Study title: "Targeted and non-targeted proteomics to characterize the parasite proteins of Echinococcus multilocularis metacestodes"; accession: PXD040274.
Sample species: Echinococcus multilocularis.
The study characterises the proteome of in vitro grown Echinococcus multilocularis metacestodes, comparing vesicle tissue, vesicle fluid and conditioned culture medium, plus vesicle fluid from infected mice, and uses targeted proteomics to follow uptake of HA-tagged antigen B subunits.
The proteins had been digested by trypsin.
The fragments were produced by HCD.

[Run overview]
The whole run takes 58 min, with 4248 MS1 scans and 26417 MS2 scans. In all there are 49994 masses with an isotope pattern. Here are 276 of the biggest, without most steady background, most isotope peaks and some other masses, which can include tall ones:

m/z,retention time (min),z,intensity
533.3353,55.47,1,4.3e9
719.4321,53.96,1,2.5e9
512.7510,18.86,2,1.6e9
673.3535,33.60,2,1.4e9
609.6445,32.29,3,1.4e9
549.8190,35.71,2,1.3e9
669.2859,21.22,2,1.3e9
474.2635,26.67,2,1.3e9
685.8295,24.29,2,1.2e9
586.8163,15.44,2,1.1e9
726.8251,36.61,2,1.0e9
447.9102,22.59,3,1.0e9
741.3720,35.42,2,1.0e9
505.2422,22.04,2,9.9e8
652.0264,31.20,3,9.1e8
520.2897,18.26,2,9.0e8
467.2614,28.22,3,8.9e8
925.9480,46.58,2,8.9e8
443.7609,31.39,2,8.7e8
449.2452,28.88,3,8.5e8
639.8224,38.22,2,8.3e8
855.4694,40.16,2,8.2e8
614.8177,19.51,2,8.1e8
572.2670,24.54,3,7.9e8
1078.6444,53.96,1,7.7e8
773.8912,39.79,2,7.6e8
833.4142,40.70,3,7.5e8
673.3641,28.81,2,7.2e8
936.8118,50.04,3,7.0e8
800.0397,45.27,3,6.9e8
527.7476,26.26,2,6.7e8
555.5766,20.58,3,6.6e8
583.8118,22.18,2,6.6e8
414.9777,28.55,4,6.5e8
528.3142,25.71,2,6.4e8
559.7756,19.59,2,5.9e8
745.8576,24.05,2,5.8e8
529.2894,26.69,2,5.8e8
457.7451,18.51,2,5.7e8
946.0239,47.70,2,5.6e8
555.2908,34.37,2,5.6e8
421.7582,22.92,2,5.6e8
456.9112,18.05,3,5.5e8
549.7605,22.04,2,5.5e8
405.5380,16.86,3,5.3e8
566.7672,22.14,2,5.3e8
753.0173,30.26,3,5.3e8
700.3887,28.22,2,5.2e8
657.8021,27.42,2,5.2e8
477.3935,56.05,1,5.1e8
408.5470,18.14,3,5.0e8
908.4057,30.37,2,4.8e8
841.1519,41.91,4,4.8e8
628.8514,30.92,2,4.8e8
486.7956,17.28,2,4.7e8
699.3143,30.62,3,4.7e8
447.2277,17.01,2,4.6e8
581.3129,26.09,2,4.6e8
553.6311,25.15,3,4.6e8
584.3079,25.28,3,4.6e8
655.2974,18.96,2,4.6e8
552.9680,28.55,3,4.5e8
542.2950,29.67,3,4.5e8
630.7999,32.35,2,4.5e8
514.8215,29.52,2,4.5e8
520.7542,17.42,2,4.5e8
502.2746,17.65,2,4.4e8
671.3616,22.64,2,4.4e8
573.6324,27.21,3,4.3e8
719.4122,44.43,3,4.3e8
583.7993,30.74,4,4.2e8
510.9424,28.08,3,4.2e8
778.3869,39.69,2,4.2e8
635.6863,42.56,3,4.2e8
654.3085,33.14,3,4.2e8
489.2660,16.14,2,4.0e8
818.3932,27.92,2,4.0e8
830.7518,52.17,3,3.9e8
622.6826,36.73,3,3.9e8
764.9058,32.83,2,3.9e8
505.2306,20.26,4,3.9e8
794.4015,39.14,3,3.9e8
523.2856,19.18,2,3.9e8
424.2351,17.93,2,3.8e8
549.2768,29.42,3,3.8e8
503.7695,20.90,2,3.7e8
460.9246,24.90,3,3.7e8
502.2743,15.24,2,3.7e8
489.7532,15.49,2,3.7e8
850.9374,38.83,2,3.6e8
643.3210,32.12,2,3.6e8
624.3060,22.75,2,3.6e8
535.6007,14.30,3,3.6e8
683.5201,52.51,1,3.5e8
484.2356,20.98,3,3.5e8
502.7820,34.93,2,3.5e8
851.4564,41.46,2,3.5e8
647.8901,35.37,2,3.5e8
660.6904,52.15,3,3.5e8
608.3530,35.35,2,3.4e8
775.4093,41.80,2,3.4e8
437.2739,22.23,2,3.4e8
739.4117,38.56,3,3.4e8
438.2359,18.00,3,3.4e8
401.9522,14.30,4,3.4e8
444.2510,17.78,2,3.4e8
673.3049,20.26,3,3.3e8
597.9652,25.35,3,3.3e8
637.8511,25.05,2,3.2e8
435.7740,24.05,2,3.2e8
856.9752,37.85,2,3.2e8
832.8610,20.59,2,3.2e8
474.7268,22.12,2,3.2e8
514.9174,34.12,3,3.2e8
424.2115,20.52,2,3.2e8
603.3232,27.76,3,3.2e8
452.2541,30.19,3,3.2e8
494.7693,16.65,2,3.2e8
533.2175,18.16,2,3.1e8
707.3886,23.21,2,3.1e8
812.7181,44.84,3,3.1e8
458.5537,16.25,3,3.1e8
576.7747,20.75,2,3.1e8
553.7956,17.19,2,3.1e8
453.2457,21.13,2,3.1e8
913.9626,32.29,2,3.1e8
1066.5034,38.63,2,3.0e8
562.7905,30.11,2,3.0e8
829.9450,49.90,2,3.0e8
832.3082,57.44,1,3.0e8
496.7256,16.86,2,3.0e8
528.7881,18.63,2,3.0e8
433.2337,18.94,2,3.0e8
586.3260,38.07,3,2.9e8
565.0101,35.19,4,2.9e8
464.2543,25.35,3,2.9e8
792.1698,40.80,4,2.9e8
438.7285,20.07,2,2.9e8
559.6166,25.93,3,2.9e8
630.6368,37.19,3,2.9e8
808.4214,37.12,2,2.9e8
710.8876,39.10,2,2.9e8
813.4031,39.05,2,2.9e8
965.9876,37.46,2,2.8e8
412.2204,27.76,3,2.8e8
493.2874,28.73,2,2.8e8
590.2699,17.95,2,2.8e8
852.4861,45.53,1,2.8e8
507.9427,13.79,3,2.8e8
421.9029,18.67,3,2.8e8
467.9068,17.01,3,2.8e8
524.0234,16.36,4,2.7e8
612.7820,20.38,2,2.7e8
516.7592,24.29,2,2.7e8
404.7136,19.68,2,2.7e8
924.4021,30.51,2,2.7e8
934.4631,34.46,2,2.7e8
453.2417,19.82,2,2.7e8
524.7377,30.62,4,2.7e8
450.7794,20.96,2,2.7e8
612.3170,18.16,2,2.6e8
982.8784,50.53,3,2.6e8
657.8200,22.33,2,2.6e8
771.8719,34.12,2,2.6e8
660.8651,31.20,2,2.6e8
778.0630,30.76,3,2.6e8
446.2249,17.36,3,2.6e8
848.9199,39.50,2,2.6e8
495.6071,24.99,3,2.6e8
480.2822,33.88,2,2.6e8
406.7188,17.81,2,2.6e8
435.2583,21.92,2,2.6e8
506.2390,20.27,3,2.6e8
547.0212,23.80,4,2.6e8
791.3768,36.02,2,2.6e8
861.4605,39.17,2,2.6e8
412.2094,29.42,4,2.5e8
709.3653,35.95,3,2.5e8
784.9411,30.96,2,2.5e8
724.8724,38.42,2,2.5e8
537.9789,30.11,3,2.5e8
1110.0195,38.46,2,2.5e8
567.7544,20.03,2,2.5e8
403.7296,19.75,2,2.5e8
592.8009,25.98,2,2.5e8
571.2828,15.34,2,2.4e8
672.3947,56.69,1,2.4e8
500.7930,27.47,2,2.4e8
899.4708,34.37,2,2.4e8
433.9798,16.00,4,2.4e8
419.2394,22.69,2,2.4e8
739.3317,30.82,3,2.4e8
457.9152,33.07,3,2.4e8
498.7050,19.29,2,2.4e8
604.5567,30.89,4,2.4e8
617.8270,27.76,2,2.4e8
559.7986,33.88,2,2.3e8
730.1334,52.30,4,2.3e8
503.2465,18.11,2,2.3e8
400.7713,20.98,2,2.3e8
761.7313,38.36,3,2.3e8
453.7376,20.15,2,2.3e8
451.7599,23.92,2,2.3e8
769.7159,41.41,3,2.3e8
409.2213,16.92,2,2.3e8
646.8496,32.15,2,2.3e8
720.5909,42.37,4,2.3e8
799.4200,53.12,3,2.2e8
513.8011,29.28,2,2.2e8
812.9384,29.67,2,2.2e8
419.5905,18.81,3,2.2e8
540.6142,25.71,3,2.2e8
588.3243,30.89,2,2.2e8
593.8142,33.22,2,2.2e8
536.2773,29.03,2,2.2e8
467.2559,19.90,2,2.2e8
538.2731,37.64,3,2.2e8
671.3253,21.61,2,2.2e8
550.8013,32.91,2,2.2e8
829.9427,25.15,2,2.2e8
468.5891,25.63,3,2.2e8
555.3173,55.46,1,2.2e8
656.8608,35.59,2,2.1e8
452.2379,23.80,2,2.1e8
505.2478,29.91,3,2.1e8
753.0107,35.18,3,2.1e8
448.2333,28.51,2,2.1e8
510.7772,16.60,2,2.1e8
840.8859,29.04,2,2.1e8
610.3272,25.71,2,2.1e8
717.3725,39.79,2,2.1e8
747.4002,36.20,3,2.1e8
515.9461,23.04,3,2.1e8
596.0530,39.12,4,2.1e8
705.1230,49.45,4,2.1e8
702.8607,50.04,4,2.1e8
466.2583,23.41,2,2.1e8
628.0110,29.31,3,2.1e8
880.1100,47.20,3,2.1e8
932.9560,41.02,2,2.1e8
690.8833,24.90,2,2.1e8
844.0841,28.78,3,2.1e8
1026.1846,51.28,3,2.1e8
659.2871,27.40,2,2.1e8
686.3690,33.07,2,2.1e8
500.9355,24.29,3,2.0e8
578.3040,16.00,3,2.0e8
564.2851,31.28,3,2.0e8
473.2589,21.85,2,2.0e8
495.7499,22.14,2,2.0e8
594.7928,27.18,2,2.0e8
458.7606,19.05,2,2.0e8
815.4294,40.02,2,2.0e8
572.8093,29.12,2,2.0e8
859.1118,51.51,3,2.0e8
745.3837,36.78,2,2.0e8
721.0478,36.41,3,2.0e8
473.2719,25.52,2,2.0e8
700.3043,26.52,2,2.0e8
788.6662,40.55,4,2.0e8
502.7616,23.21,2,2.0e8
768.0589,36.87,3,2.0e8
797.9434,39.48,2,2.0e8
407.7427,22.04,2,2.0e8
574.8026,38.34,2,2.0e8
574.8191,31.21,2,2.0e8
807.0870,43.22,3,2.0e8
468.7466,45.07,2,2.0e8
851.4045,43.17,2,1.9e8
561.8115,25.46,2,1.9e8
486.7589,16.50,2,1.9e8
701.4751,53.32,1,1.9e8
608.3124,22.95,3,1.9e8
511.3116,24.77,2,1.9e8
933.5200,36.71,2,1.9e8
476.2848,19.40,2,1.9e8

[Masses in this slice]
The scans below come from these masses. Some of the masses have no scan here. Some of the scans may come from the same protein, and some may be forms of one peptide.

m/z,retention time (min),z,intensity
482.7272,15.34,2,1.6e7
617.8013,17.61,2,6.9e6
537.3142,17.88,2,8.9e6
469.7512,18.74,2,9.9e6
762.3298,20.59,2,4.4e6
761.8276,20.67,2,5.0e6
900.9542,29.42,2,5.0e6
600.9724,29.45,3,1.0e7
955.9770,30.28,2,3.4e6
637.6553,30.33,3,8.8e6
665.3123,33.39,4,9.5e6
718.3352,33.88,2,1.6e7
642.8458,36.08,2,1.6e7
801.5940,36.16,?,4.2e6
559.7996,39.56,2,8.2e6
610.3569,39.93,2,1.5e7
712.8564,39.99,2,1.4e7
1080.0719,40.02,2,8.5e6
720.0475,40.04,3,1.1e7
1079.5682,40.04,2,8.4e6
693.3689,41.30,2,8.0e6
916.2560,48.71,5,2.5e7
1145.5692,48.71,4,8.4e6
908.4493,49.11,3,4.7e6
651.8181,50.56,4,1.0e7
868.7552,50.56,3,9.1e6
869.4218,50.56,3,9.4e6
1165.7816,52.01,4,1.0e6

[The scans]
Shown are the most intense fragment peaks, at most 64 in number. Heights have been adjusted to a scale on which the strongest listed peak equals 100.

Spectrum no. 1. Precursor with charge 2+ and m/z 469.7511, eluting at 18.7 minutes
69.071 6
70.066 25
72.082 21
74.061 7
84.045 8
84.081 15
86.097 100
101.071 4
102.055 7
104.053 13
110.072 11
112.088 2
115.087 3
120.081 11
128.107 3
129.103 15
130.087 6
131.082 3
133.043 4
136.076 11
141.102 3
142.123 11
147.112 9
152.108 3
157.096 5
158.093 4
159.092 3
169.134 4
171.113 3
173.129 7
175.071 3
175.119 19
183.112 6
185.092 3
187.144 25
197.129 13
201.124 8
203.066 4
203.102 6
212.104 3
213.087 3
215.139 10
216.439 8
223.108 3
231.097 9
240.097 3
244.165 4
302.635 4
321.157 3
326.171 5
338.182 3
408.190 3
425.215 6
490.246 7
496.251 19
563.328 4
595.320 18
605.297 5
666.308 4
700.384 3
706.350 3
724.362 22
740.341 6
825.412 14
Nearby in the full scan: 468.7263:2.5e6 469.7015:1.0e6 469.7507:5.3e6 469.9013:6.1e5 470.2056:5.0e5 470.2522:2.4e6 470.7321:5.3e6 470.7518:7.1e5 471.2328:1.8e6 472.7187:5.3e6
Candidates, best first: {"ITEVASYR": "99%"}
Ion assignments: y1+ (175.12); y2+ (338.18); y3+ (425.22); y4+ (496.25); y5+ (595.32); y6+ (724.36); y7+ (825.41); b2+ (215.14); y1-NH3+ (158.09); y2-NH3+ (321.16); y3-NH3+ (408.19); y6-H2O+ (706.35); b2-H2O+ (197.13); b3-H2O+ (326.17); a2+ (187.14); internal VA (171.11); internal TE-CO (203.10); internal TE-H2O (213.09); internal TE (231.10); immonium V (72.08); immonium T (74.06); immonium E-H2O (84.05); immonium L/I (86.10); immonium E (102.06); immonium R-NH3 (112.09); immonium Y (136.08)

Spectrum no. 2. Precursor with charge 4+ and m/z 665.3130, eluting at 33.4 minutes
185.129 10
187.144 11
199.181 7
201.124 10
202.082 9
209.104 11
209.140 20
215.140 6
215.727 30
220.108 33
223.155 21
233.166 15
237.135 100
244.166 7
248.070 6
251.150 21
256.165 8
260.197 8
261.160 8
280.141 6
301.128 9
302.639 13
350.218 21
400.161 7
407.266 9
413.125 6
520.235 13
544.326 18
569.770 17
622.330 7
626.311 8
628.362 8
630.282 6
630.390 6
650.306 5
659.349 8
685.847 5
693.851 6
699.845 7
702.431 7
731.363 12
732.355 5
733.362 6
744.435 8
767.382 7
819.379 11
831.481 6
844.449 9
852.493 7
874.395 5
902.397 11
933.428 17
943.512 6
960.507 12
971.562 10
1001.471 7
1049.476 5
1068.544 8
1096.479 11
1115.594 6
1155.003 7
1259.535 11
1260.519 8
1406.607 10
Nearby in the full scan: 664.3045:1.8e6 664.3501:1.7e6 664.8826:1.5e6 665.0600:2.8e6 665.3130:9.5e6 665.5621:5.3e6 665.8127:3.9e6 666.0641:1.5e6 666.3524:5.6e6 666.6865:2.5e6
Candidates, best first: {"VHISNASEYHLFYYNC(cam)DHFLK at M+1": "99%"}
Ion assignments: y2+ (260.20); y3+ (407.27); y4+ (544.33); y5+ (659.35); y6+ (819.38); y7+ (933.43); y8+ (1096.48); y9+ (1259.54); y9++ (630.28); y10+ (1406.61); b2+ (237.14); b3+ (350.22); b6+ (622.33); b9+ (1001.47); b10++ (569.77); b11++ (626.31); b12++ (699.85); a2+ (209.14); internal IS (201.12); internal SN (202.08); internal HI-CO (223.16); internal LF-CO (233.17); internal HI (251.15); internal LF (261.16); internal YH (301.13); internal DHF (400.16); internal C(cam)DH (413.13)

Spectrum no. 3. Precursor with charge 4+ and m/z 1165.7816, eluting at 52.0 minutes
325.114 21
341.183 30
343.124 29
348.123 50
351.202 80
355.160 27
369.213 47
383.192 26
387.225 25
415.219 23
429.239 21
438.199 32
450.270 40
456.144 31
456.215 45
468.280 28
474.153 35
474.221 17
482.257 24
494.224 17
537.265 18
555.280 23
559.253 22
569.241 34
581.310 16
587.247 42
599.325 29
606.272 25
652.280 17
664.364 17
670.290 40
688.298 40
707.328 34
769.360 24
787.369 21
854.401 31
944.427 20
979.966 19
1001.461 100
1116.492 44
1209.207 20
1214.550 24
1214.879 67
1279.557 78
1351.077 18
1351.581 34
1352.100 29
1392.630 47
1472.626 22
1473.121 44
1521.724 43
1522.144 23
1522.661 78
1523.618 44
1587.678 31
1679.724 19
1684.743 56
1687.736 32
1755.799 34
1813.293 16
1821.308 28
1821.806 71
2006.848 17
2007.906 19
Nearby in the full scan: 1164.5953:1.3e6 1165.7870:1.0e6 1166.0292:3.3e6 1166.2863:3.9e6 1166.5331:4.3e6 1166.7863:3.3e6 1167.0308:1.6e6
Candidates, best first: {"TMDGSLTVDVPAVTVMVNEHDEEAINHAYEIYDFFTNMWR": "90%"}
Ion assignments: y4+ (606.27); y5+ (707.33); y6+ (854.40); y7+ (1001.46); y8+ (1116.49); y9+ (1279.56); y10+ (1392.63); y12+ (1684.74); y13+ (1755.80); y15+ (2006.85); y21++ (1351.08); y23++ (1472.63); y24++ (1522.14); y25++ (1587.68); y27++ (1687.74); y30++ (1821.31); y30+++ (1214.55); b3+ (348.12); b6-H2O+ (587.25); b7-H2O+ (688.30); b8-H2O+ (787.37); b33-NH3++ (1821.81); internal PAVT (369.21); internal DVPA (383.19); internal TVDV (415.22); internal PAVTV (468.28); y30+++ isotope (1214.88); y21++ isotope (1351.58); y23++ isotope (1473.12)

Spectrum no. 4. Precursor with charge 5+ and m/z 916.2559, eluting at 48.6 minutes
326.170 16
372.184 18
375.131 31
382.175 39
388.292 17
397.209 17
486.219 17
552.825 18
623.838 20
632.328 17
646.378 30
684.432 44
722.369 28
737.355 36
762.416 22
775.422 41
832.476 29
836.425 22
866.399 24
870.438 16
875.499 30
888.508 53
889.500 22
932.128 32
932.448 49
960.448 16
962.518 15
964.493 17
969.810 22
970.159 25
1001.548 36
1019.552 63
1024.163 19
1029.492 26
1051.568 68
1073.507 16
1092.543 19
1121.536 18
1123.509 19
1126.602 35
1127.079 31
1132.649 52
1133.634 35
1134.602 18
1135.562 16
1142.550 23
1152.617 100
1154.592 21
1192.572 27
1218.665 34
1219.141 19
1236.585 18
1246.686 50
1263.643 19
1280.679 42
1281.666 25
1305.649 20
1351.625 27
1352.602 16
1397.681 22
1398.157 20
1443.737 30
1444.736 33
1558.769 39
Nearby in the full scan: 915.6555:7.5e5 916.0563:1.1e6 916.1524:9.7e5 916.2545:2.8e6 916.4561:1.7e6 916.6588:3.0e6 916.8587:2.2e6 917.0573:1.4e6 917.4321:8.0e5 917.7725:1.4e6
Candidates, best first: {"AETLPHLLSGINMEYIGETHQALEQELDYQTYLEEELKK at M+1": "98%"}
Ion assignments: y3+ (388.29); y5+ (646.38); y6+ (775.42); y7+ (888.51); y8+ (1051.57); y9+ (1152.62); y10+ (1280.68); y11+ (1443.74); y11++ (722.37); y12+ (1558.77); y13++ (836.43); y16++ (1029.49); y23++ (1397.68); y23+++ (932.13); y24+++ (969.81); y25+++ (1024.16); b7+ (762.42); b8+ (875.50); b9+ (962.52); b10+ (1019.55); b11+ (1132.65); b12+ (1246.69); b12++ (623.84); y9-H2O+ (1134.60); y10-NH3+ (1263.64); y10-NH3++ (632.33); b4-H2O+ (397.21); b10-H2O+ (1001.55); internal NME (375.13); internal QELD (486.22); y11+ isotope (1444.74)

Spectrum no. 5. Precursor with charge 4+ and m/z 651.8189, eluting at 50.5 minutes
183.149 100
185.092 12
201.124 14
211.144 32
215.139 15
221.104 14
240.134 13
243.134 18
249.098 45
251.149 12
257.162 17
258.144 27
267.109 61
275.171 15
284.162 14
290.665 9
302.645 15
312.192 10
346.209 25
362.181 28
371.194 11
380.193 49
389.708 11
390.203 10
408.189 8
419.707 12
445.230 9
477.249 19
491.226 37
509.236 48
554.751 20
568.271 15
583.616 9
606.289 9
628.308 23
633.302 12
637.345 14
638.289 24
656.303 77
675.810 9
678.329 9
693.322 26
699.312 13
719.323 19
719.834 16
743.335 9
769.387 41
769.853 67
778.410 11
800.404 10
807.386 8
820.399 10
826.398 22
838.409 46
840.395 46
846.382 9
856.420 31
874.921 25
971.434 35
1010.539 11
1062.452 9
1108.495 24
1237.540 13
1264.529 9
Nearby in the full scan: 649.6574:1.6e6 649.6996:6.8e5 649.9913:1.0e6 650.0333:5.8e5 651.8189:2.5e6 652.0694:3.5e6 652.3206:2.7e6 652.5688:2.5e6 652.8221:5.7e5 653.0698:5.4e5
Candidates, best first: {"EHLEFLSPITSLEHMFSEMAQK": "99%"}
Ion assignments: y2+ (275.17); y3+ (346.21); y4+ (477.25); y5+ (606.29); y6+ (693.32); y7+ (840.40); y8+ (971.43); y9+ (1108.50); y9++ (554.75); y10+ (1237.54); y11++ (675.81); y12++ (719.32); y13++ (769.85); y14++ (826.40); y15++ (874.92); y15+++ (583.62); b2+ (267.11); b3+ (380.19); b4+ (509.24); b5+ (656.30); b6+ (769.39); b7+ (856.42); y2-H2O+ (257.16); y2-NH3+ (258.14); b2-H2O+ (249.10); b3-H2O+ (362.18); b4-H2O+ (491.23); b5-H2O+ (638.29); b7-H2O+ (838.41); b7-H2O++ (419.71); a5+ (628.31); internal PI-CO (183.15); internal SP (185.09); internal LS (201.12); internal PI (211.14); internal IT (215.14); internal LE (243.13); internal HL (251.15); internal PIT (312.19); internal LEF (390.20)

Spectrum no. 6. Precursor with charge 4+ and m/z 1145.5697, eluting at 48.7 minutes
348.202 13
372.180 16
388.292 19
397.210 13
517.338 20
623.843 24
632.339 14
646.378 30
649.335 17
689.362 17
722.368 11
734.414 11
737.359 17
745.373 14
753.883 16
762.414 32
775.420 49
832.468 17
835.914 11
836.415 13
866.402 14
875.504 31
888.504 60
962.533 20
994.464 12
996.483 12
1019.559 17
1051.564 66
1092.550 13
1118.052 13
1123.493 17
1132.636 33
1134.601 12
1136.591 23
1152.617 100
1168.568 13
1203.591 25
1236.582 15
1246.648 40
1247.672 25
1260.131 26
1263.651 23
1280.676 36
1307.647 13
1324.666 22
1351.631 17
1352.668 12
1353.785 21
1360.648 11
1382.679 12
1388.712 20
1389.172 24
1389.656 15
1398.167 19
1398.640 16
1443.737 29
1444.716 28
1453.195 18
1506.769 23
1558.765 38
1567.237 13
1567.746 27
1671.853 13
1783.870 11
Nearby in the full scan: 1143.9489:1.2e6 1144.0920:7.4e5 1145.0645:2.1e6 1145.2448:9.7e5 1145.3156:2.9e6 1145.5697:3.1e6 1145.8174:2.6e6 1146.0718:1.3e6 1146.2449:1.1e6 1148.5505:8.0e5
Candidates, best first: {"AETLPHLLSGINMEYIGETHQALEQELDYQTYLEEELKK at M+3": "90%", "AETLPHLLSGINMEYIGETHQALEQ(deam)ELDYQTYLEEELKK at M+2": "5%"}
Ion assignments (first sequence): y3+ (388.29); y4+ (517.34); y5+ (646.38); y6+ (775.42); y7+ (888.50); y8+ (1051.56); y9+ (1152.62); y10+ (1280.68); y11+ (1443.74); y11++ (722.37); y12+ (1558.77); y13+ (1671.85); b6+ (649.34); b7+ (762.41); b8+ (875.50); b9+ (962.53); b10+ (1019.56); b11+ (1132.64); b12++ (623.84); b13++ (689.36); b14+ (1506.77); b14++ (753.88); b22++ (1203.59); b23++ (1260.13); b24++ (1324.67); b26++ (1453.20); y9-H2O+ (1134.60); y10-NH3+ (1263.65); y14-NH3+ (1783.87); y22-NH3++ (1360.65); y23-NH3++ (1389.17); b4-H2O+ (397.21); b14-NH3++ (745.37); internal LPH (348.20)

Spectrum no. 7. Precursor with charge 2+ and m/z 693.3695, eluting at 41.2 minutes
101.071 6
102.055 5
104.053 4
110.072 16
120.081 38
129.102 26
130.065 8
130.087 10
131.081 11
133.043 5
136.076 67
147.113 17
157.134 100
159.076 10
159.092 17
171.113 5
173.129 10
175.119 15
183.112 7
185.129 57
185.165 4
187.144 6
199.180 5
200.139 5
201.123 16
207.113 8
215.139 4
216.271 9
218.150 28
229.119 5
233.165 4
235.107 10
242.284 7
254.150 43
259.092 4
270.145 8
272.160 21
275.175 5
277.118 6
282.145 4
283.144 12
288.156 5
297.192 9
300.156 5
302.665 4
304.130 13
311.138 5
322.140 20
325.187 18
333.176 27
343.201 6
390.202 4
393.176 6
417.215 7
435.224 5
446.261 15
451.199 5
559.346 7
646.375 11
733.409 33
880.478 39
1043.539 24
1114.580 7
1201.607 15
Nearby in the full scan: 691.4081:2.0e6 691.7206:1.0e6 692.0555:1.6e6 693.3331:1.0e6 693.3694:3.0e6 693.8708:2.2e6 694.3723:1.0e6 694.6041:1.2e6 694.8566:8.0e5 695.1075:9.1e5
Candidates, best first: {"ALSAYFSSLIDAK": "99%"}
Ion assignments: y1+ (147.11); y2+ (218.15); y3+ (333.18); y4+ (446.26); y5+ (559.35); y6+ (646.38); y7+ (733.41); y8+ (880.48); y9+ (1043.54); y10+ (1114.58); y11+ (1201.61); b2+ (185.13); b3+ (272.16); b4+ (343.20); y1-H2O+ (129.10); y1-NH3+ (130.09); y2-H2O+ (200.14); y2-NH3+ (201.12); b3-H2O+ (254.15); b4-H2O+ (325.19); a2+ (157.13); internal SA-CO (131.08); internal SA (159.08); internal AY-CO (207.11); internal ID (229.12); internal AY (235.11); internal SSL-H2O (270.15); internal YF-CO (283.14); internal SSL (288.16); internal IDA (300.16); internal SAY-H2O (304.13); internal YF (311.14); internal SAY (322.14); internal LSAY (435.22); immonium F (120.08); immonium Y (136.08)

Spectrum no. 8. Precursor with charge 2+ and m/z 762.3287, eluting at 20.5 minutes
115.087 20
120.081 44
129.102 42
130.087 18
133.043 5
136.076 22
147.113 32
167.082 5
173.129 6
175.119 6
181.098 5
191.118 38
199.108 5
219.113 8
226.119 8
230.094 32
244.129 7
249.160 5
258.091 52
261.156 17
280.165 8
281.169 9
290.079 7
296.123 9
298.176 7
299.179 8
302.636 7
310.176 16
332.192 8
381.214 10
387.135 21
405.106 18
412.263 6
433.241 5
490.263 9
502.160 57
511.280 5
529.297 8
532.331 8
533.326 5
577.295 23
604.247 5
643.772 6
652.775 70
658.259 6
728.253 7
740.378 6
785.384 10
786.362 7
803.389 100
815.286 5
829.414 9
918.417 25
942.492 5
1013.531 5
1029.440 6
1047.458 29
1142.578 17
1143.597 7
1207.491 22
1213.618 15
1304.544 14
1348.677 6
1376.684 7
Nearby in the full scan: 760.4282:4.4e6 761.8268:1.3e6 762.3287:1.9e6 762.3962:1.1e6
Candidates, best first: {"AFPC(cam)EDPESGTANK at M+1": "99%"}
Ion assignments: y1+ (147.11); y2+ (261.16); y3+ (332.19); y4+ (433.24); y5+ (490.26); y6+ (577.30); y8+ (803.39); y9+ (918.42); y10+ (1047.46); y11+ (1207.49); y11++ (604.25); y12+ (1304.54); y12++ (652.78); b2+ (219.11); y1-H2O+ (129.10); y1-NH3+ (130.09); y2-NH3+ (244.13); y8-H2O+ (785.38); y8-NH3+ (786.36); y10-H2O+ (1029.44); y12-H2O++ (643.77); a2+ (191.12); internal PC(cam)-CO (230.09); internal PC(cam) (258.09); internal C(cam)E (290.08); internal PC(cam)E (387.14); internal C(cam)ED (405.11); internal PC(cam)ED (502.16); internal PC(cam)EDPE (728.25); immonium F (120.08); immonium C(cam) (133.04)

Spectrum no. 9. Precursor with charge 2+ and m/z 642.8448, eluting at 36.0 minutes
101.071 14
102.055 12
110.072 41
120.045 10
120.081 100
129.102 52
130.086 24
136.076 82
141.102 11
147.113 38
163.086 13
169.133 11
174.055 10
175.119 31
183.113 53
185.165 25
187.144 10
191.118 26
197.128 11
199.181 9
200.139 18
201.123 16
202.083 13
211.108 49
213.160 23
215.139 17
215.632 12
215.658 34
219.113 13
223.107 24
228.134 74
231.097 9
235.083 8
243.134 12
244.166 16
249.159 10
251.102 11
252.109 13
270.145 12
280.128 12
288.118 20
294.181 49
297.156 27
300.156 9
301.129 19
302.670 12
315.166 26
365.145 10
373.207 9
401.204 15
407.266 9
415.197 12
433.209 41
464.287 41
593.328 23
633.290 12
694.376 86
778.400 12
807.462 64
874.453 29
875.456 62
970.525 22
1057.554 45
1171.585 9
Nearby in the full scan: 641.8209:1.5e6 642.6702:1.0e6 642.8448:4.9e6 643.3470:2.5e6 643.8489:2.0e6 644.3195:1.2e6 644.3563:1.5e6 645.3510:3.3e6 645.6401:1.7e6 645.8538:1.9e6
Candidates, best first: {"LNSYITEGLFK": "99%"}
Ion assignments: y1+ (147.11); y2+ (294.18); y3+ (407.27); y4+ (464.29); y5+ (593.33); y6+ (694.38); y7+ (807.46); y8+ (970.53); y9+ (1057.55); b2+ (228.13); b3+ (315.17); y1-H2O+ (129.10); y1-NH3+ (130.09); b2-NH3+ (211.11); b3-H2O+ (297.16); a2+ (200.14); internal IT-CO (187.14); internal IT-H2O (197.13); internal NS (202.08); internal IT (215.14); internal SY-CO (223.11); internal TE (231.10); internal SY (251.10); internal TEG (288.12); internal EGL (300.16); internal NSY (365.15); internal ITEG (401.20); immonium E (102.06); immonium F (120.08); immonium Y (136.08)

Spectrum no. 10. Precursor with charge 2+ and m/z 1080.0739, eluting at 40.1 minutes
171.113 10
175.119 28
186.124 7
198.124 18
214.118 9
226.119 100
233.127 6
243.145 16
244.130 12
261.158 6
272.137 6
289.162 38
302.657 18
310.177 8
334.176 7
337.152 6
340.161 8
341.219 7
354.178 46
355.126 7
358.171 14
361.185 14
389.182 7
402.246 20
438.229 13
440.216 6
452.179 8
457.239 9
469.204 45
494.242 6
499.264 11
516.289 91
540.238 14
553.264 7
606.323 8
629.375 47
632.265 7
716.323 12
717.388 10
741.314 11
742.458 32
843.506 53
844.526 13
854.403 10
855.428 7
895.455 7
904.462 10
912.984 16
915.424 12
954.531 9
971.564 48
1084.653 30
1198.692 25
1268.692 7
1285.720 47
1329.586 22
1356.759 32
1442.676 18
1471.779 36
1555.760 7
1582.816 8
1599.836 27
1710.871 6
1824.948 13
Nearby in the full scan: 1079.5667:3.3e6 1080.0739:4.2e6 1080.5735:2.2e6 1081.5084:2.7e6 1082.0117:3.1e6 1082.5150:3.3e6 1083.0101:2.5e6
Candidates, best first: {"GLYPQQDASNLQTLININR at M+1": "90%"}
Ion assignments: y1+ (175.12); y2+ (289.16); y3+ (402.25); y4+ (516.29); y5+ (629.38); y6+ (742.46); y7+ (843.51); y8+ (971.56); y9+ (1084.65); y10+ (1198.69); y11+ (1285.72); y12+ (1356.76); y13+ (1471.78); y14+ (1599.84); y16+ (1824.95); y16++ (912.98); b2+ (171.11); b3+ (334.18); y2-NH3+ (272.14); y4-NH3+ (499.26); y8-NH3+ (954.53); y11-NH3+ (1268.69); y14-NH3+ (1582.82); y15-NH3+ (1710.87); y16-NH3++ (904.46); internal PQ-CO (198.12); internal PQ (226.12); internal LIN (341.22); internal PQQ (354.18); internal YPQ (389.18); internal NLQT (457.24); internal PQQD (469.20); internal PQQDA (540.24)

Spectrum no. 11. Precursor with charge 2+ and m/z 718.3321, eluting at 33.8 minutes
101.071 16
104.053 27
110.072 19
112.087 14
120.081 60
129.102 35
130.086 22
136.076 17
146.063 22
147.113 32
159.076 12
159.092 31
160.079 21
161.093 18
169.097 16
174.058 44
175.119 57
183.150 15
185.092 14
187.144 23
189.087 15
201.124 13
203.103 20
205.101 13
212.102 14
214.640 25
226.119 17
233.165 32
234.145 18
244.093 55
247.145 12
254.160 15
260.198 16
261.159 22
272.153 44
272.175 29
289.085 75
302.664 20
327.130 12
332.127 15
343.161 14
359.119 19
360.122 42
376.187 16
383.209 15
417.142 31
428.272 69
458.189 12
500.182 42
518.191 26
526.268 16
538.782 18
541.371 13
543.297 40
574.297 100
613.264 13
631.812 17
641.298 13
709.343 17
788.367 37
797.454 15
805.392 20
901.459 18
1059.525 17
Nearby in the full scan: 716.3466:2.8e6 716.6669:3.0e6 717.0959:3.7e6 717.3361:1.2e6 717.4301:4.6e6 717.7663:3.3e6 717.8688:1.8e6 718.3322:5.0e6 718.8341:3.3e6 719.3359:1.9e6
Candidates, best first: {"(ac)-MDAGTIFDDRPR": "99%"}
Ion assignments: y1+ (175.12); y2+ (272.18); y3+ (428.27); y4+ (543.30); y6+ (805.39); y9++ (538.78); y10++ (574.30); y11++ (631.81); b1+ (174.06); b2+ (289.09); b3+ (360.12); b4+ (417.14); b5+ (518.19); y2-H2O+ (254.16); y4-NH3+ (526.27); y5-NH3+ (641.30); y6-NH3+ (788.37); y7-NH3+ (901.46); y9-NH3+ (1059.53); b5-H2O+ (500.18); b6-H2O+ (613.26); a1+ (146.06); a3+ (332.13); internal GT (159.08); internal IF-CO (233.17); internal DAG (244.09); internal IF (261.16); internal IFD (376.19); immonium M (104.05); immonium R-NH3 (112.09); immonium F (120.08)

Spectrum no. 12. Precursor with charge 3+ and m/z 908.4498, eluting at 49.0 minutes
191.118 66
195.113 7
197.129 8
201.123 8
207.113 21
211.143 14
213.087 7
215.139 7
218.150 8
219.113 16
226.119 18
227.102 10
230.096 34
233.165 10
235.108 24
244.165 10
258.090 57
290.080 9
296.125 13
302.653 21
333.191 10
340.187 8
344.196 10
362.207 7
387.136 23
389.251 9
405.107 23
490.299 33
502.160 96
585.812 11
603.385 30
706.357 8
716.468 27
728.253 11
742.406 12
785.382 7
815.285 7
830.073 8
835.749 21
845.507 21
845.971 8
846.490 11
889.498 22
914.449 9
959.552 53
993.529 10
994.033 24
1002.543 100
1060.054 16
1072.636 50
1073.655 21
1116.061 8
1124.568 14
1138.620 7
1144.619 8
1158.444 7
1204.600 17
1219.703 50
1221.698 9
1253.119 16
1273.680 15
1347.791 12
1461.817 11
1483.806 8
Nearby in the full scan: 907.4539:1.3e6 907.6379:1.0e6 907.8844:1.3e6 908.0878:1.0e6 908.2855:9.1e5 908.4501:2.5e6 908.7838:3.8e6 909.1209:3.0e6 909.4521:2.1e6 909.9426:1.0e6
Candidates, best first: {"AFPC(cam)EDPESGTANKFLNELITTLR": "99%"}
Ion assignments: y3+ (389.25); y4+ (490.30); y5+ (603.39); y6+ (716.47); y7+ (845.51); y8+ (959.55); y9+ (1072.64); y10+ (1219.70); y11+ (1347.79); y15++ (845.97); y16++ (889.50); y18++ (1002.54); y19++ (1060.05); y20++ (1124.57); y21++ (1204.60); y22++ (1253.12); y22+++ (835.75); b2+ (219.11); y18-H2O++ (993.53); y18-NH3++ (994.03); y20-NH3++ (1116.06); a2+ (191.12); internal IT-H2O (197.13); internal DP (213.09); internal IT (215.14); internal PE (227.10); internal PC(cam)-CO (230.10); internal PC(cam) (258.09); internal C(cam)E (290.08); internal PC(cam)E (387.14); internal C(cam)ED (405.11); internal PC(cam)ED (502.16); internal PC(cam)EDPE (728.25)

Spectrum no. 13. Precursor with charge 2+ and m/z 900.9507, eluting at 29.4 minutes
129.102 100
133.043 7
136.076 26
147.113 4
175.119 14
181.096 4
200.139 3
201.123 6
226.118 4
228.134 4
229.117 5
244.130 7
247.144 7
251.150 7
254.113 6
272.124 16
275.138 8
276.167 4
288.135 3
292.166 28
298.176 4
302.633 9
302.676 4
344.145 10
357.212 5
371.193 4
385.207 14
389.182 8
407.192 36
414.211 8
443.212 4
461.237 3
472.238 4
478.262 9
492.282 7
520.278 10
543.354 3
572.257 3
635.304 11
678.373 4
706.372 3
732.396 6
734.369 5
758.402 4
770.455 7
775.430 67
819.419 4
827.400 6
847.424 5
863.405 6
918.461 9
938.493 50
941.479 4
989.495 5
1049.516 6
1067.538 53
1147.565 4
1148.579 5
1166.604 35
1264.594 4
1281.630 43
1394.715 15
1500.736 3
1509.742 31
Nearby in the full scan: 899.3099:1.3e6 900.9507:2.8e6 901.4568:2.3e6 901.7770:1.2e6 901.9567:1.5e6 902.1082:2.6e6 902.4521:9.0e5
Candidates, best first: {"YKDIDVEYPSITTTR": "99%"}
Ion assignments: y1+ (175.12); y2+ (276.17); y4+ (478.26); y6+ (678.37); y7+ (775.43); y8+ (938.49); y9+ (1067.54); y10+ (1166.60); y11+ (1281.63); y12+ (1394.72); y13+ (1509.74); y14++ (819.42); b2+ (292.17); b3+ (407.19); b4+ (520.28); b5+ (635.30); b6+ (734.37); y4-NH3+ (461.24); y7-NH3+ (758.40); y11-NH3+ (1264.59); b2-NH3+ (275.14); b3-H2O+ (389.18); a4+ (492.28); a6+ (706.37); internal SI (201.12); internal DI (229.12); internal KD (244.13); internal PSI (298.18); internal DID (344.15); internal KDI (357.21); internal DIDV (443.21); internal KDID (472.24); immonium Y (136.08)

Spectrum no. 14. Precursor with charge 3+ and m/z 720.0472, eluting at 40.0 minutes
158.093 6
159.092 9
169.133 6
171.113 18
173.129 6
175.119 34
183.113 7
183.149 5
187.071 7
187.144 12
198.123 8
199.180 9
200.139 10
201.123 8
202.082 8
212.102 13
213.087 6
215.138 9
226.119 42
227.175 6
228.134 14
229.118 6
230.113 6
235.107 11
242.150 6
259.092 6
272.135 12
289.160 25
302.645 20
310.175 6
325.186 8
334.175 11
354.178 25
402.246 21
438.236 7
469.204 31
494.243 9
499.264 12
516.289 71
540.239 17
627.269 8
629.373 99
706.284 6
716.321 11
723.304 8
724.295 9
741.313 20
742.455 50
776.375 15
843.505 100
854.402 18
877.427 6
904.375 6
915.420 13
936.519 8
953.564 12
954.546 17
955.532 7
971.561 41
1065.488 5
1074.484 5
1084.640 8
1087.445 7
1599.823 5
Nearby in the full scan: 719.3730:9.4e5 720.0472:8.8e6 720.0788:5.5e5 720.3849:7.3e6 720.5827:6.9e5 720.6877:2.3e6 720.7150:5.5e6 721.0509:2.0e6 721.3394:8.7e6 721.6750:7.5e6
Candidates, best first: {"GLYPQQDASNLQTLININR": "99%"}
Ion assignments: y1+ (175.12); y2+ (289.16); y3+ (402.25); y4+ (516.29); y5+ (629.37); y6+ (742.46); y7+ (843.51); y8+ (971.56); y9+ (1084.64); b2+ (171.11); b3+ (334.18); b10+ (1074.48); y1-NH3+ (158.09); y2-NH3+ (272.14); y4-NH3+ (499.26); y8-NH3+ (954.55); internal DA (187.07); internal TL-CO (187.14); internal PQ-CO (198.12); internal LI-CO (199.18); internal NL-CO (200.14); internal SN (202.08); internal QT-H2O (212.10); internal TL (215.14); internal PQ (226.12); internal LI (227.18); internal NL (228.13); internal QT (230.11); internal LQ (242.15); internal PQQ (354.18); internal PQQD (469.20); internal PQQDA (540.24); internal PQQDAS (627.27)

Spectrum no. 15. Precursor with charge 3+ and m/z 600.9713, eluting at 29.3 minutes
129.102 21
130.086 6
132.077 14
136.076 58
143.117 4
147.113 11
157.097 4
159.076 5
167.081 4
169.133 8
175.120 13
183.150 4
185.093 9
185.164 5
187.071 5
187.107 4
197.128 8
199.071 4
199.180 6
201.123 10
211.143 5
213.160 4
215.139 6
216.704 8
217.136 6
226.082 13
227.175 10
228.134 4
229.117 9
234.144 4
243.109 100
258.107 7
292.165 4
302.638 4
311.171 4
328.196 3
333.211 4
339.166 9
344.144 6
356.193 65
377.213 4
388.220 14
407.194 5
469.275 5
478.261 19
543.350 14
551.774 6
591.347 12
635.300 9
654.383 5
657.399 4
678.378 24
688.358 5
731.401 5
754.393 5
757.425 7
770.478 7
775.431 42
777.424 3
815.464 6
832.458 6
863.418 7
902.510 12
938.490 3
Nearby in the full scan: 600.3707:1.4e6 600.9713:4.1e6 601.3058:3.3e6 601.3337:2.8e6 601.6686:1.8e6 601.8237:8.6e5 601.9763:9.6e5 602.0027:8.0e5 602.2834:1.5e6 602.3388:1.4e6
The same neutral mass as scan 13, in a different charge state and at about the same time. Recurring here: scan 13's b2+, b3+, b5+, y1+, y4+, y6+, y7+ and y8+.
Candidates, best first: {"YKDIDVEYPSITTTR": "99%"}
Ion assignments: y1+ (175.12); y3+ (377.21); y4+ (478.26); y5+ (591.35); y6+ (678.38); y7+ (775.43); y7++ (388.22); y8+ (938.49); b2+ (292.17); b3+ (407.19); b5+ (635.30); b7+ (863.42); y7-H2O+ (757.43); internal DID (344.14); immonium Y (136.08)

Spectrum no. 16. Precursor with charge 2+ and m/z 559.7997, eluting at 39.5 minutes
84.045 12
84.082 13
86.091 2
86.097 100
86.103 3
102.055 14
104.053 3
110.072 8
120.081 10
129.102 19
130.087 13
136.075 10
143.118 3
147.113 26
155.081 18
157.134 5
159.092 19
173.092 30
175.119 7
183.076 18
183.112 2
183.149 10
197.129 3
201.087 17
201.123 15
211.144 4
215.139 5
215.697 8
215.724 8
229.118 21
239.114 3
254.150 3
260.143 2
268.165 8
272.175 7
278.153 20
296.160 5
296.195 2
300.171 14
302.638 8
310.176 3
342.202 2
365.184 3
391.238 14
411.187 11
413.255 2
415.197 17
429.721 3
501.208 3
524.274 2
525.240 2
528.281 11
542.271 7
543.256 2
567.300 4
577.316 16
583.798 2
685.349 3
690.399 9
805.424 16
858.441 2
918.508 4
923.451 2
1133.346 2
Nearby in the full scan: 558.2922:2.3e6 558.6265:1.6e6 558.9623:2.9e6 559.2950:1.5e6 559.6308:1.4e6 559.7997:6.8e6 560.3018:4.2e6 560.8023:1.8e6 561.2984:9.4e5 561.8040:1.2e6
Candidates, best first: {"EAIDIWLMK": "99%"}
Ion assignments: y1+ (147.11); y2+ (278.15); y3+ (391.24); y4+ (577.32); y5+ (690.40); y6+ (805.42); y7+ (918.51); b2+ (201.09); y1-H2O+ (129.10); y1-NH3+ (130.09); y2-H2O+ (260.14); b2-H2O+ (183.08); b3-H2O+ (296.16); b4-H2O+ (411.19); b5-H2O+ (524.27); a1+ (102.06); a2+ (173.09); internal ID-CO (201.12); internal ID (229.12); internal IW-CO (272.18); internal IW (300.17); internal IDI (342.20); internal IWL (413.26); internal DIW (415.20); internal IDIW (528.28); immonium E-H2O (84.05); immonium K-NH3 (84.08); immonium L/I (86.10); immonium M (104.05); immonium W (159.09)

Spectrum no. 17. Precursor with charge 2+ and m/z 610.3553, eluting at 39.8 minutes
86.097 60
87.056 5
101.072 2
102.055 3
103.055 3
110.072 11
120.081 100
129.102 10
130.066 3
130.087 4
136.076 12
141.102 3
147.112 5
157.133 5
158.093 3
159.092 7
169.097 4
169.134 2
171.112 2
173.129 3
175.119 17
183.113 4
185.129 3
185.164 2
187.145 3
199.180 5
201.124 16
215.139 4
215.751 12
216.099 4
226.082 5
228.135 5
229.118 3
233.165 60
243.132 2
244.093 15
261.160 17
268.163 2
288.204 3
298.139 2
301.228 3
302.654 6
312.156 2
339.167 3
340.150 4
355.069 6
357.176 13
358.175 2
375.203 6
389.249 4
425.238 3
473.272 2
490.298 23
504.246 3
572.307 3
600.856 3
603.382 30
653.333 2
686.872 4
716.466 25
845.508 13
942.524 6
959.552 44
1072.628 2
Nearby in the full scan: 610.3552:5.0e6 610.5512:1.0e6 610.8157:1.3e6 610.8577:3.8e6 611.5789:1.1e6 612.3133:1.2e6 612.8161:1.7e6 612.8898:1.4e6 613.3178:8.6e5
Against scan 12, this peptide measures about 1503.63 Da lighter. Recurring here: that scan's y3+, y4+, y5+, y6+, y7+, y8+ and y9+.
Candidates, best first: {"FLNELITTLR": "99%"}
Ion assignments: y1+ (175.12); y2+ (288.20); y3+ (389.25); y4+ (490.30); y5+ (603.38); y6+ (716.47); y7+ (845.51); y8+ (959.55); y9+ (1072.63); b2+ (261.16); b3+ (375.20); b4+ (504.25); y1-NH3+ (158.09); y4-NH3+ (473.27); y8-NH3+ (942.52); b3-NH3+ (358.18); a2+ (233.17); internal IT-CO (187.15); internal IT (215.14); internal NE-CO (216.10); internal NE-H2O (226.08); internal LN (228.14); internal EL (243.13); internal NE (244.09); internal LNE-H2O (339.17); internal LNE (357.18); immonium L/I (86.10); immonium N (87.06); immonium E (102.06); immonium F (120.08)

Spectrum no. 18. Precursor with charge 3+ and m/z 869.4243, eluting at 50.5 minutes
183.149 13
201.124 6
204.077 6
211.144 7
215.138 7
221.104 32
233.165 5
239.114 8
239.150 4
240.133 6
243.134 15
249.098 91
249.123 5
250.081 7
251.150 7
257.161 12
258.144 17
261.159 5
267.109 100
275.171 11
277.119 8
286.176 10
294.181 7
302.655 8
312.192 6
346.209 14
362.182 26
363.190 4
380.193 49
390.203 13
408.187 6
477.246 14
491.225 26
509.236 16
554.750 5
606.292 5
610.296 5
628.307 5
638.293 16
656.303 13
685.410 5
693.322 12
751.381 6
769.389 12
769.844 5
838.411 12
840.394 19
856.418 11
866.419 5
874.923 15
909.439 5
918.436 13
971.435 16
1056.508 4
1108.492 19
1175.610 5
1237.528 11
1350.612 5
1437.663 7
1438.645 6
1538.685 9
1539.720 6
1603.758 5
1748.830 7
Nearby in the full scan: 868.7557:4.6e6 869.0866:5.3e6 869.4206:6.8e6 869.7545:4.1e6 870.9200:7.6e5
Candidates, best first: {"EHLEFLSPITSLEHMFSEMAQK at M+2": "99%"}
Ion assignments: y2+ (275.17); y3+ (346.21); y4+ (477.25); y5+ (606.29); y6+ (693.32); y7+ (840.39); y8+ (971.44); y9+ (1108.49); y9++ (554.75); y10+ (1237.53); y11+ (1350.61); y12+ (1437.66); y13+ (1538.69); y13++ (769.84); y15+ (1748.83); y15++ (874.92); y16++ (918.44); b2+ (267.11); b3+ (380.19); b4+ (509.24); b5+ (656.30); b6+ (769.39); b7+ (856.42); y2-H2O+ (257.16); y2-NH3+ (258.14); y15-NH3++ (866.42); y16-H2O++ (909.44); b2-H2O+ (249.10); b3-H2O+ (362.18); b4-H2O+ (491.23); b5-H2O+ (638.29); b6-H2O+ (751.38); b7-H2O+ (838.41); a2+ (239.11); a5+ (628.31); internal PI-CO (183.15); internal LS (201.12); internal PI (211.14); internal IT (215.14); internal FL-CO (233.17); internal LE (243.13); internal EF-CO (249.12); internal HL (251.15); internal FL (261.16); internal EF (277.12); internal PIT-H2O (294.18); internal PIT (312.19); internal LEF (390.20)

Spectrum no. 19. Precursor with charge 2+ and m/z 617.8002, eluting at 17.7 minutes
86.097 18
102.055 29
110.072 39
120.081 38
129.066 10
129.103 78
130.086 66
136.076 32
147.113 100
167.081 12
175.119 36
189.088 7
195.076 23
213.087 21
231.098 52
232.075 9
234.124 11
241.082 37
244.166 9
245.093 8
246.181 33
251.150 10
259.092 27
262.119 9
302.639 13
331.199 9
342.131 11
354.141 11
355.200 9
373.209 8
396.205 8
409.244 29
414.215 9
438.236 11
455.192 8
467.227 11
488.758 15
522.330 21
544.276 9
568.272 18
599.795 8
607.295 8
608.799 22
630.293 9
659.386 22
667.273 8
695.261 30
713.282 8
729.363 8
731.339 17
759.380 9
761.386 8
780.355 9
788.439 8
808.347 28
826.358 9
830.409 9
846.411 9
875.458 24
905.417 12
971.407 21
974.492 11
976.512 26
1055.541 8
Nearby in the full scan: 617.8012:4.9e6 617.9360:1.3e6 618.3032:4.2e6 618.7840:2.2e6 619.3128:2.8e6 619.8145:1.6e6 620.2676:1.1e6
Candidates, best first: {"EETSEHLYVK": "99%"}
Ion assignments: y1+ (147.11); y2+ (246.18); y3+ (409.24); y4+ (522.33); y5+ (659.39); y7+ (875.46); y7++ (438.24); y8+ (976.51); y8++ (488.76); b2+ (259.09); b7+ (826.36); y1-H2O+ (129.10); y1-NH3+ (130.09); y9-H2O++ (544.28); b2-H2O+ (241.08); b3-H2O+ (342.13); b6-H2O+ (695.26); b7-H2O+ (808.35); b8-H2O+ (971.41); a1+ (102.06); a2+ (231.10); prec-H2O++ (608.80); internal TS (189.09); internal HL (251.15); internal SEH (354.14); internal HLY (414.22); internal TSEH (455.19); internal SEHL (467.23); immonium L/I (86.10); immonium H (110.07); immonium Y (136.08)

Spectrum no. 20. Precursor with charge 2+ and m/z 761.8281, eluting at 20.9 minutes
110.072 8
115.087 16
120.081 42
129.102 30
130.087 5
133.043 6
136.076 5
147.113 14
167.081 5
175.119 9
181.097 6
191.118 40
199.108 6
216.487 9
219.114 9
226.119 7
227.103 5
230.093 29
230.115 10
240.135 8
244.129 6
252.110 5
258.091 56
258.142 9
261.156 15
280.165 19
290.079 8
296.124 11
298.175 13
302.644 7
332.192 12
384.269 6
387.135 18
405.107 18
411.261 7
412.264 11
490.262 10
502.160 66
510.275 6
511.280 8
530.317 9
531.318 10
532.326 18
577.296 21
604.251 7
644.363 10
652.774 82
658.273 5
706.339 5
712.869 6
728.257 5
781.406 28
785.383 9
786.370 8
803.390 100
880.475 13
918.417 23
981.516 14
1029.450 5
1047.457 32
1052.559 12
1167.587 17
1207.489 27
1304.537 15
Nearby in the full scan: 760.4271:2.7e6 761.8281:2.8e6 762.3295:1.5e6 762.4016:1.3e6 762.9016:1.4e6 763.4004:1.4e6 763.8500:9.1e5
Compared with scan 12, the neutral mass is about 1200.69 Da lighter. Shared peaks include scan 12's b2+. Shifted by that mass, divided by the ion's charge: scan 12's y21++ to 604.25 (y11++ here), y22++ to 652.77 (y12++ here).
Candidates, best first: {"AFPC(cam)EDPESGTANK": "99%"}
Ion assignments: y1+ (147.11); y2+ (261.16); y3+ (332.19); y5+ (490.26); y6+ (577.30); y7+ (706.34); y8+ (803.39); y9+ (918.42); y10+ (1047.46); y11+ (1207.49); y11++ (604.25); y12+ (1304.54); y12++ (652.77); b2+ (219.11); y1-H2O+ (129.10); y1-NH3+ (130.09); y2-NH3+ (244.13); y8-H2O+ (785.38); y8-NH3+ (786.37); y10-H2O+ (1029.45); a2+ (191.12); internal PE-CO (199.11); internal PE (227.10); internal GTA (230.12); internal PC(cam) (258.09); internal C(cam)E (290.08); internal PC(cam)E (387.14); internal C(cam)ED (405.11); internal PC(cam)ED (502.16); internal PC(cam)EDPE (728.26); immonium F (120.08); immonium C(cam) (133.04)
Probable second peptide in the scan: VGTVDATVHNNLAGR (2+, m/z 762.40): y1+ (175.12); y7+ (781.41); y8+ (880.48); y9+ (981.52); y10+ (1052.56); y11+ (1167.59)

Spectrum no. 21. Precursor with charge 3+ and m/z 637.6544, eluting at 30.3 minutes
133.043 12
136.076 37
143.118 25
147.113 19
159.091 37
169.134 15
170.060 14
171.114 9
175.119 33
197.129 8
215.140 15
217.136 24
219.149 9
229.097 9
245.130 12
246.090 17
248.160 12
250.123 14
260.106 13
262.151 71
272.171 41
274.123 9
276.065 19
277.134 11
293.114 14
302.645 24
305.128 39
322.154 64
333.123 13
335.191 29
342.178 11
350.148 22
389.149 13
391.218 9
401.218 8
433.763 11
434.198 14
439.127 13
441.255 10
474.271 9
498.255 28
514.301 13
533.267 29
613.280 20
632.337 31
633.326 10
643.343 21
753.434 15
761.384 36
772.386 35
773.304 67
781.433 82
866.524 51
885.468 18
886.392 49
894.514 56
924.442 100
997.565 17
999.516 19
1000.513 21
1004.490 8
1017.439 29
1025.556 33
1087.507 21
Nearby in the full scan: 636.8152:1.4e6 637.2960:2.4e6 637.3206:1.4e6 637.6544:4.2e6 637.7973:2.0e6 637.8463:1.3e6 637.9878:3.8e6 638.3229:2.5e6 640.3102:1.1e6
Candidates, best first: {"GLNRPVSGIMLC(cam)DYSTK": "99%"}
Ion assignments: y1+ (147.11); y2+ (248.16); y3+ (335.19); y4+ (498.26); y5+ (613.28); y6+ (773.30); y7+ (886.39); y8+ (1017.44); b2+ (171.11); b4+ (441.26); b8+ (781.43); b8++ (391.22); b9+ (894.51); b10+ (1025.56); a2+ (143.12); a8+ (753.43); a9+ (866.52); a10+ (997.57); internal LC(cam)D (389.15); internal C(cam)DY (439.13); immonium C(cam) (133.04); immonium Y (136.08)
Probable second peptide in the scan: AAMNLEEIEPR (2+, m/z 636.81): y1+ (175.12); y2+ (272.17); b3+ (274.12); y4+ (514.30); y5+ (643.34); y6+ (772.39); y7+ (885.47); y8+ (999.52)

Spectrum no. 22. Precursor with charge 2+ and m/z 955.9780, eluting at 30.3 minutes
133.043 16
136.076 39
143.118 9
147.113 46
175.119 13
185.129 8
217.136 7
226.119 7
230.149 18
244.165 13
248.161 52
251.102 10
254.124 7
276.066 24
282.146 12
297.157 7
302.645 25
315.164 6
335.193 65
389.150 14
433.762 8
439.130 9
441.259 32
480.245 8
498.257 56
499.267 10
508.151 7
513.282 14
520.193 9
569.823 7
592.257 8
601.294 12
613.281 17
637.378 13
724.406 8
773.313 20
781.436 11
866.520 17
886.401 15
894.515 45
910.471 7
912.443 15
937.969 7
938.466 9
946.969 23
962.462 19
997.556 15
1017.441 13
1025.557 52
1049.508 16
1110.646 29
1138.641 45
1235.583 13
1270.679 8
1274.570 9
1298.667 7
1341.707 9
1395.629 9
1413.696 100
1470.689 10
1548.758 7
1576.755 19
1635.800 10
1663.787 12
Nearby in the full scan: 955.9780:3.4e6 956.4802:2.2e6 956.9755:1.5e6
The same neutral mass as scan 21, in a different charge state and at about the same time. The peaks in common include that scan's y1+, y2+, y3+, y4+, y5+, y6+, y7+ and y8+.
Candidates, best first: {"GLNRPVSGIMLC(cam)DYSTK": "99%"}
Ion assignments: y1+ (147.11); y2+ (248.16); y3+ (335.19); y4+ (498.26); y5+ (613.28); y6+ (773.31); y7+ (886.40); y8+ (1017.44); y11+ (1274.57); y13+ (1470.69); b4+ (441.26); b6+ (637.38); b7+ (724.41); b8+ (781.44); b9+ (894.52); b10+ (1025.56); b10++ (513.28); b11+ (1138.64); b11++ (569.82); b12+ (1298.67); b13+ (1413.70); b14+ (1576.76); b15+ (1663.79); y2-H2O+ (230.15); y4-H2O+ (480.25); a2+ (143.12); a9+ (866.52); a10+ (997.56); a11+ (1110.65); a12+ (1270.68); a14+ (1548.76); a15+ (1635.80); prec-H2O++ (946.97); internal YS (251.10); internal C(cam)D (276.07); internal LC(cam)D (389.15); internal C(cam)DY (439.13); internal MLC(cam)D (520.19); immonium C(cam) (133.04); immonium Y (136.08)

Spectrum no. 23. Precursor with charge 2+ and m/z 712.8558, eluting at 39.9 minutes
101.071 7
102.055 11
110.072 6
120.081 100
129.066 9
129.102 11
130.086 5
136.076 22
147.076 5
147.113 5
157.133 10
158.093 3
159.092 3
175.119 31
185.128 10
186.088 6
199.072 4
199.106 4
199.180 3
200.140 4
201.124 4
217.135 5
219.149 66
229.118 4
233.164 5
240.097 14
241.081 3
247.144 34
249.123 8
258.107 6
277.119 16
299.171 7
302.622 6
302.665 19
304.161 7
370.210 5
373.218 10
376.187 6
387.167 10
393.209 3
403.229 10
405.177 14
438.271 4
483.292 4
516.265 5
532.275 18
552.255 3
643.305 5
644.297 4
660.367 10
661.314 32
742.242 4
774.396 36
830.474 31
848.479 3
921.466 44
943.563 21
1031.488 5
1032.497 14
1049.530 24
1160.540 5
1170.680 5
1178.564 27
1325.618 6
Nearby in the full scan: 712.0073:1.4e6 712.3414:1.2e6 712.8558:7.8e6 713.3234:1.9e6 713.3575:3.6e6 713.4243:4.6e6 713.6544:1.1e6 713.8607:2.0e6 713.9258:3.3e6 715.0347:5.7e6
Candidates, best first: {"VFEQFLEEVER": "99%"}
Ion assignments: y1+ (175.12); y2+ (304.16); y3+ (403.23); y4+ (532.28); y5+ (661.31); y6+ (774.40); y7+ (921.47); y8+ (1049.53); y9+ (1178.56); b2+ (247.14); b3+ (376.19); y1-NH3+ (158.09); y5-H2O+ (643.31); y8-NH3+ (1032.50); y8-H2O++ (516.27); a2+ (219.15); internal EV-CO (201.12); internal EV (229.12); internal EQ-H2O (240.10); internal FE-CO (249.12); internal EQ (258.11); internal FE (277.12); internal FEQ-H2O (387.17); internal FEQ (405.18); immonium Q (101.07); immonium E (102.06); immonium F (120.08)
Probable second peptide in the scan: ALANLLGLSTVPTR (2+, m/z 713.42): b2+ (185.13); b4+ (370.21); y3+ (373.22); b5+ (483.29); y6+ (660.37); y8+ (830.47); y11+ (1170.68)

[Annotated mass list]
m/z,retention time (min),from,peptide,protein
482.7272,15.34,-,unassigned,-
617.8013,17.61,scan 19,EETSEHLYVK,Expressed conserved protein (A0A068Y567)
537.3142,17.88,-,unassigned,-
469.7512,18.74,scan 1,ITEVASYR,Expressed conserved protein (A0A068Y567)
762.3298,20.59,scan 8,AFPC(cam)EDPESGTANK at M+1,Expressed conserved protein (A0A068Y567)
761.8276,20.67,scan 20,AFPC(cam)EDPESGTANK,Expressed conserved protein (A0A068Y567)
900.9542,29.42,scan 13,YKDIDVEYPSITTTR,Expressed conserved protein (A0A068Y567)
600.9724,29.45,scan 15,YKDIDVEYPSITTTR,Expressed conserved protein (A0A068Y567)
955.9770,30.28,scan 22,GLNRPVSGIMLC(cam)DYSTK,Expressed conserved protein (A0A068Y567)
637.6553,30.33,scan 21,GLNRPVSGIMLC(cam)DYSTK,Expressed conserved protein (A0A068Y567)
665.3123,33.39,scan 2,VHISNASEYHLFYYNC(cam)DHFLK at M+1,Expressed conserved protein (A0A068Y567)
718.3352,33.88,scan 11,(ac)-MDAGTIFDDRPR,Expressed conserved protein (A0A068Y567)
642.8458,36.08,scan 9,LNSYITEGLFK,Expressed conserved protein (A0A068Y567)
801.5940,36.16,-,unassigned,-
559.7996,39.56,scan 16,EAIDIWLMK,Expressed conserved protein (A0A068Y567)
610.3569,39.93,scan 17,FLNELITTLR,Expressed conserved protein (A0A068Y567)
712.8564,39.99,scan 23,VFEQFLEEVER,Expressed conserved protein (A0A068Y567)
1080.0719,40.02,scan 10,GLYPQQDASNLQTLININR at M+1,Expressed conserved protein (A0A068Y567)
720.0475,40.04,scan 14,GLYPQQDASNLQTLININR,Expressed conserved protein (A0A068Y567)
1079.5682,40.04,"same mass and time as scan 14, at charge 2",GLYPQQDASNLQTLININR,Expressed conserved protein (A0A068Y567)
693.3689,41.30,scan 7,ALSAYFSSLIDAK,Expressed conserved protein (A0A068Y567)
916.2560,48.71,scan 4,AETLPHLLSGINMEYIGETHQALEQELDYQTYLEEELKK at M+1,Expressed conserved protein (A0A068Y567)
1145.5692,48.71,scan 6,AETLPHLLSGINMEYIGETHQALEQELDYQTYLEEELKK at M+3,Expressed conserved protein (A0A068Y567)
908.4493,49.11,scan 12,AFPC(cam)EDPESGTANKFLNELITTLR,Expressed conserved protein (A0A068Y567)
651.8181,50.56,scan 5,EHLEFLSPITSLEHMFSEMAQK,Expressed conserved protein (A0A068Y567)
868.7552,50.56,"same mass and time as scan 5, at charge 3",EHLEFLSPITSLEHMFSEMAQK,Expressed conserved protein (A0A068Y567)
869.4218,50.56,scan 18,EHLEFLSPITSLEHMFSEMAQK at M+2,Expressed conserved protein (A0A068Y567)
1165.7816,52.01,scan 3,TMDGSLTVDVPAVTVMVNEHDEEAINHAYEIYDFFTNMWR,Expressed conserved protein (A0A068Y567)

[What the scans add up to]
- Scans 1, 2, 3, 4, 5, 6, 7, 8, 9, 10, 11, 12, 13, 14, 15, 16, 17, 18, 19, 20, 21, 22 and 23: 17 peptides of Expressed conserved protein (EmuJ_000573000, A0A068Y567). These scans cover residues 1-51, 56-96, 138-158, 171-196, 223-239, 372-420, 424-436, 445-479 and 489-506 of its 3245 residues.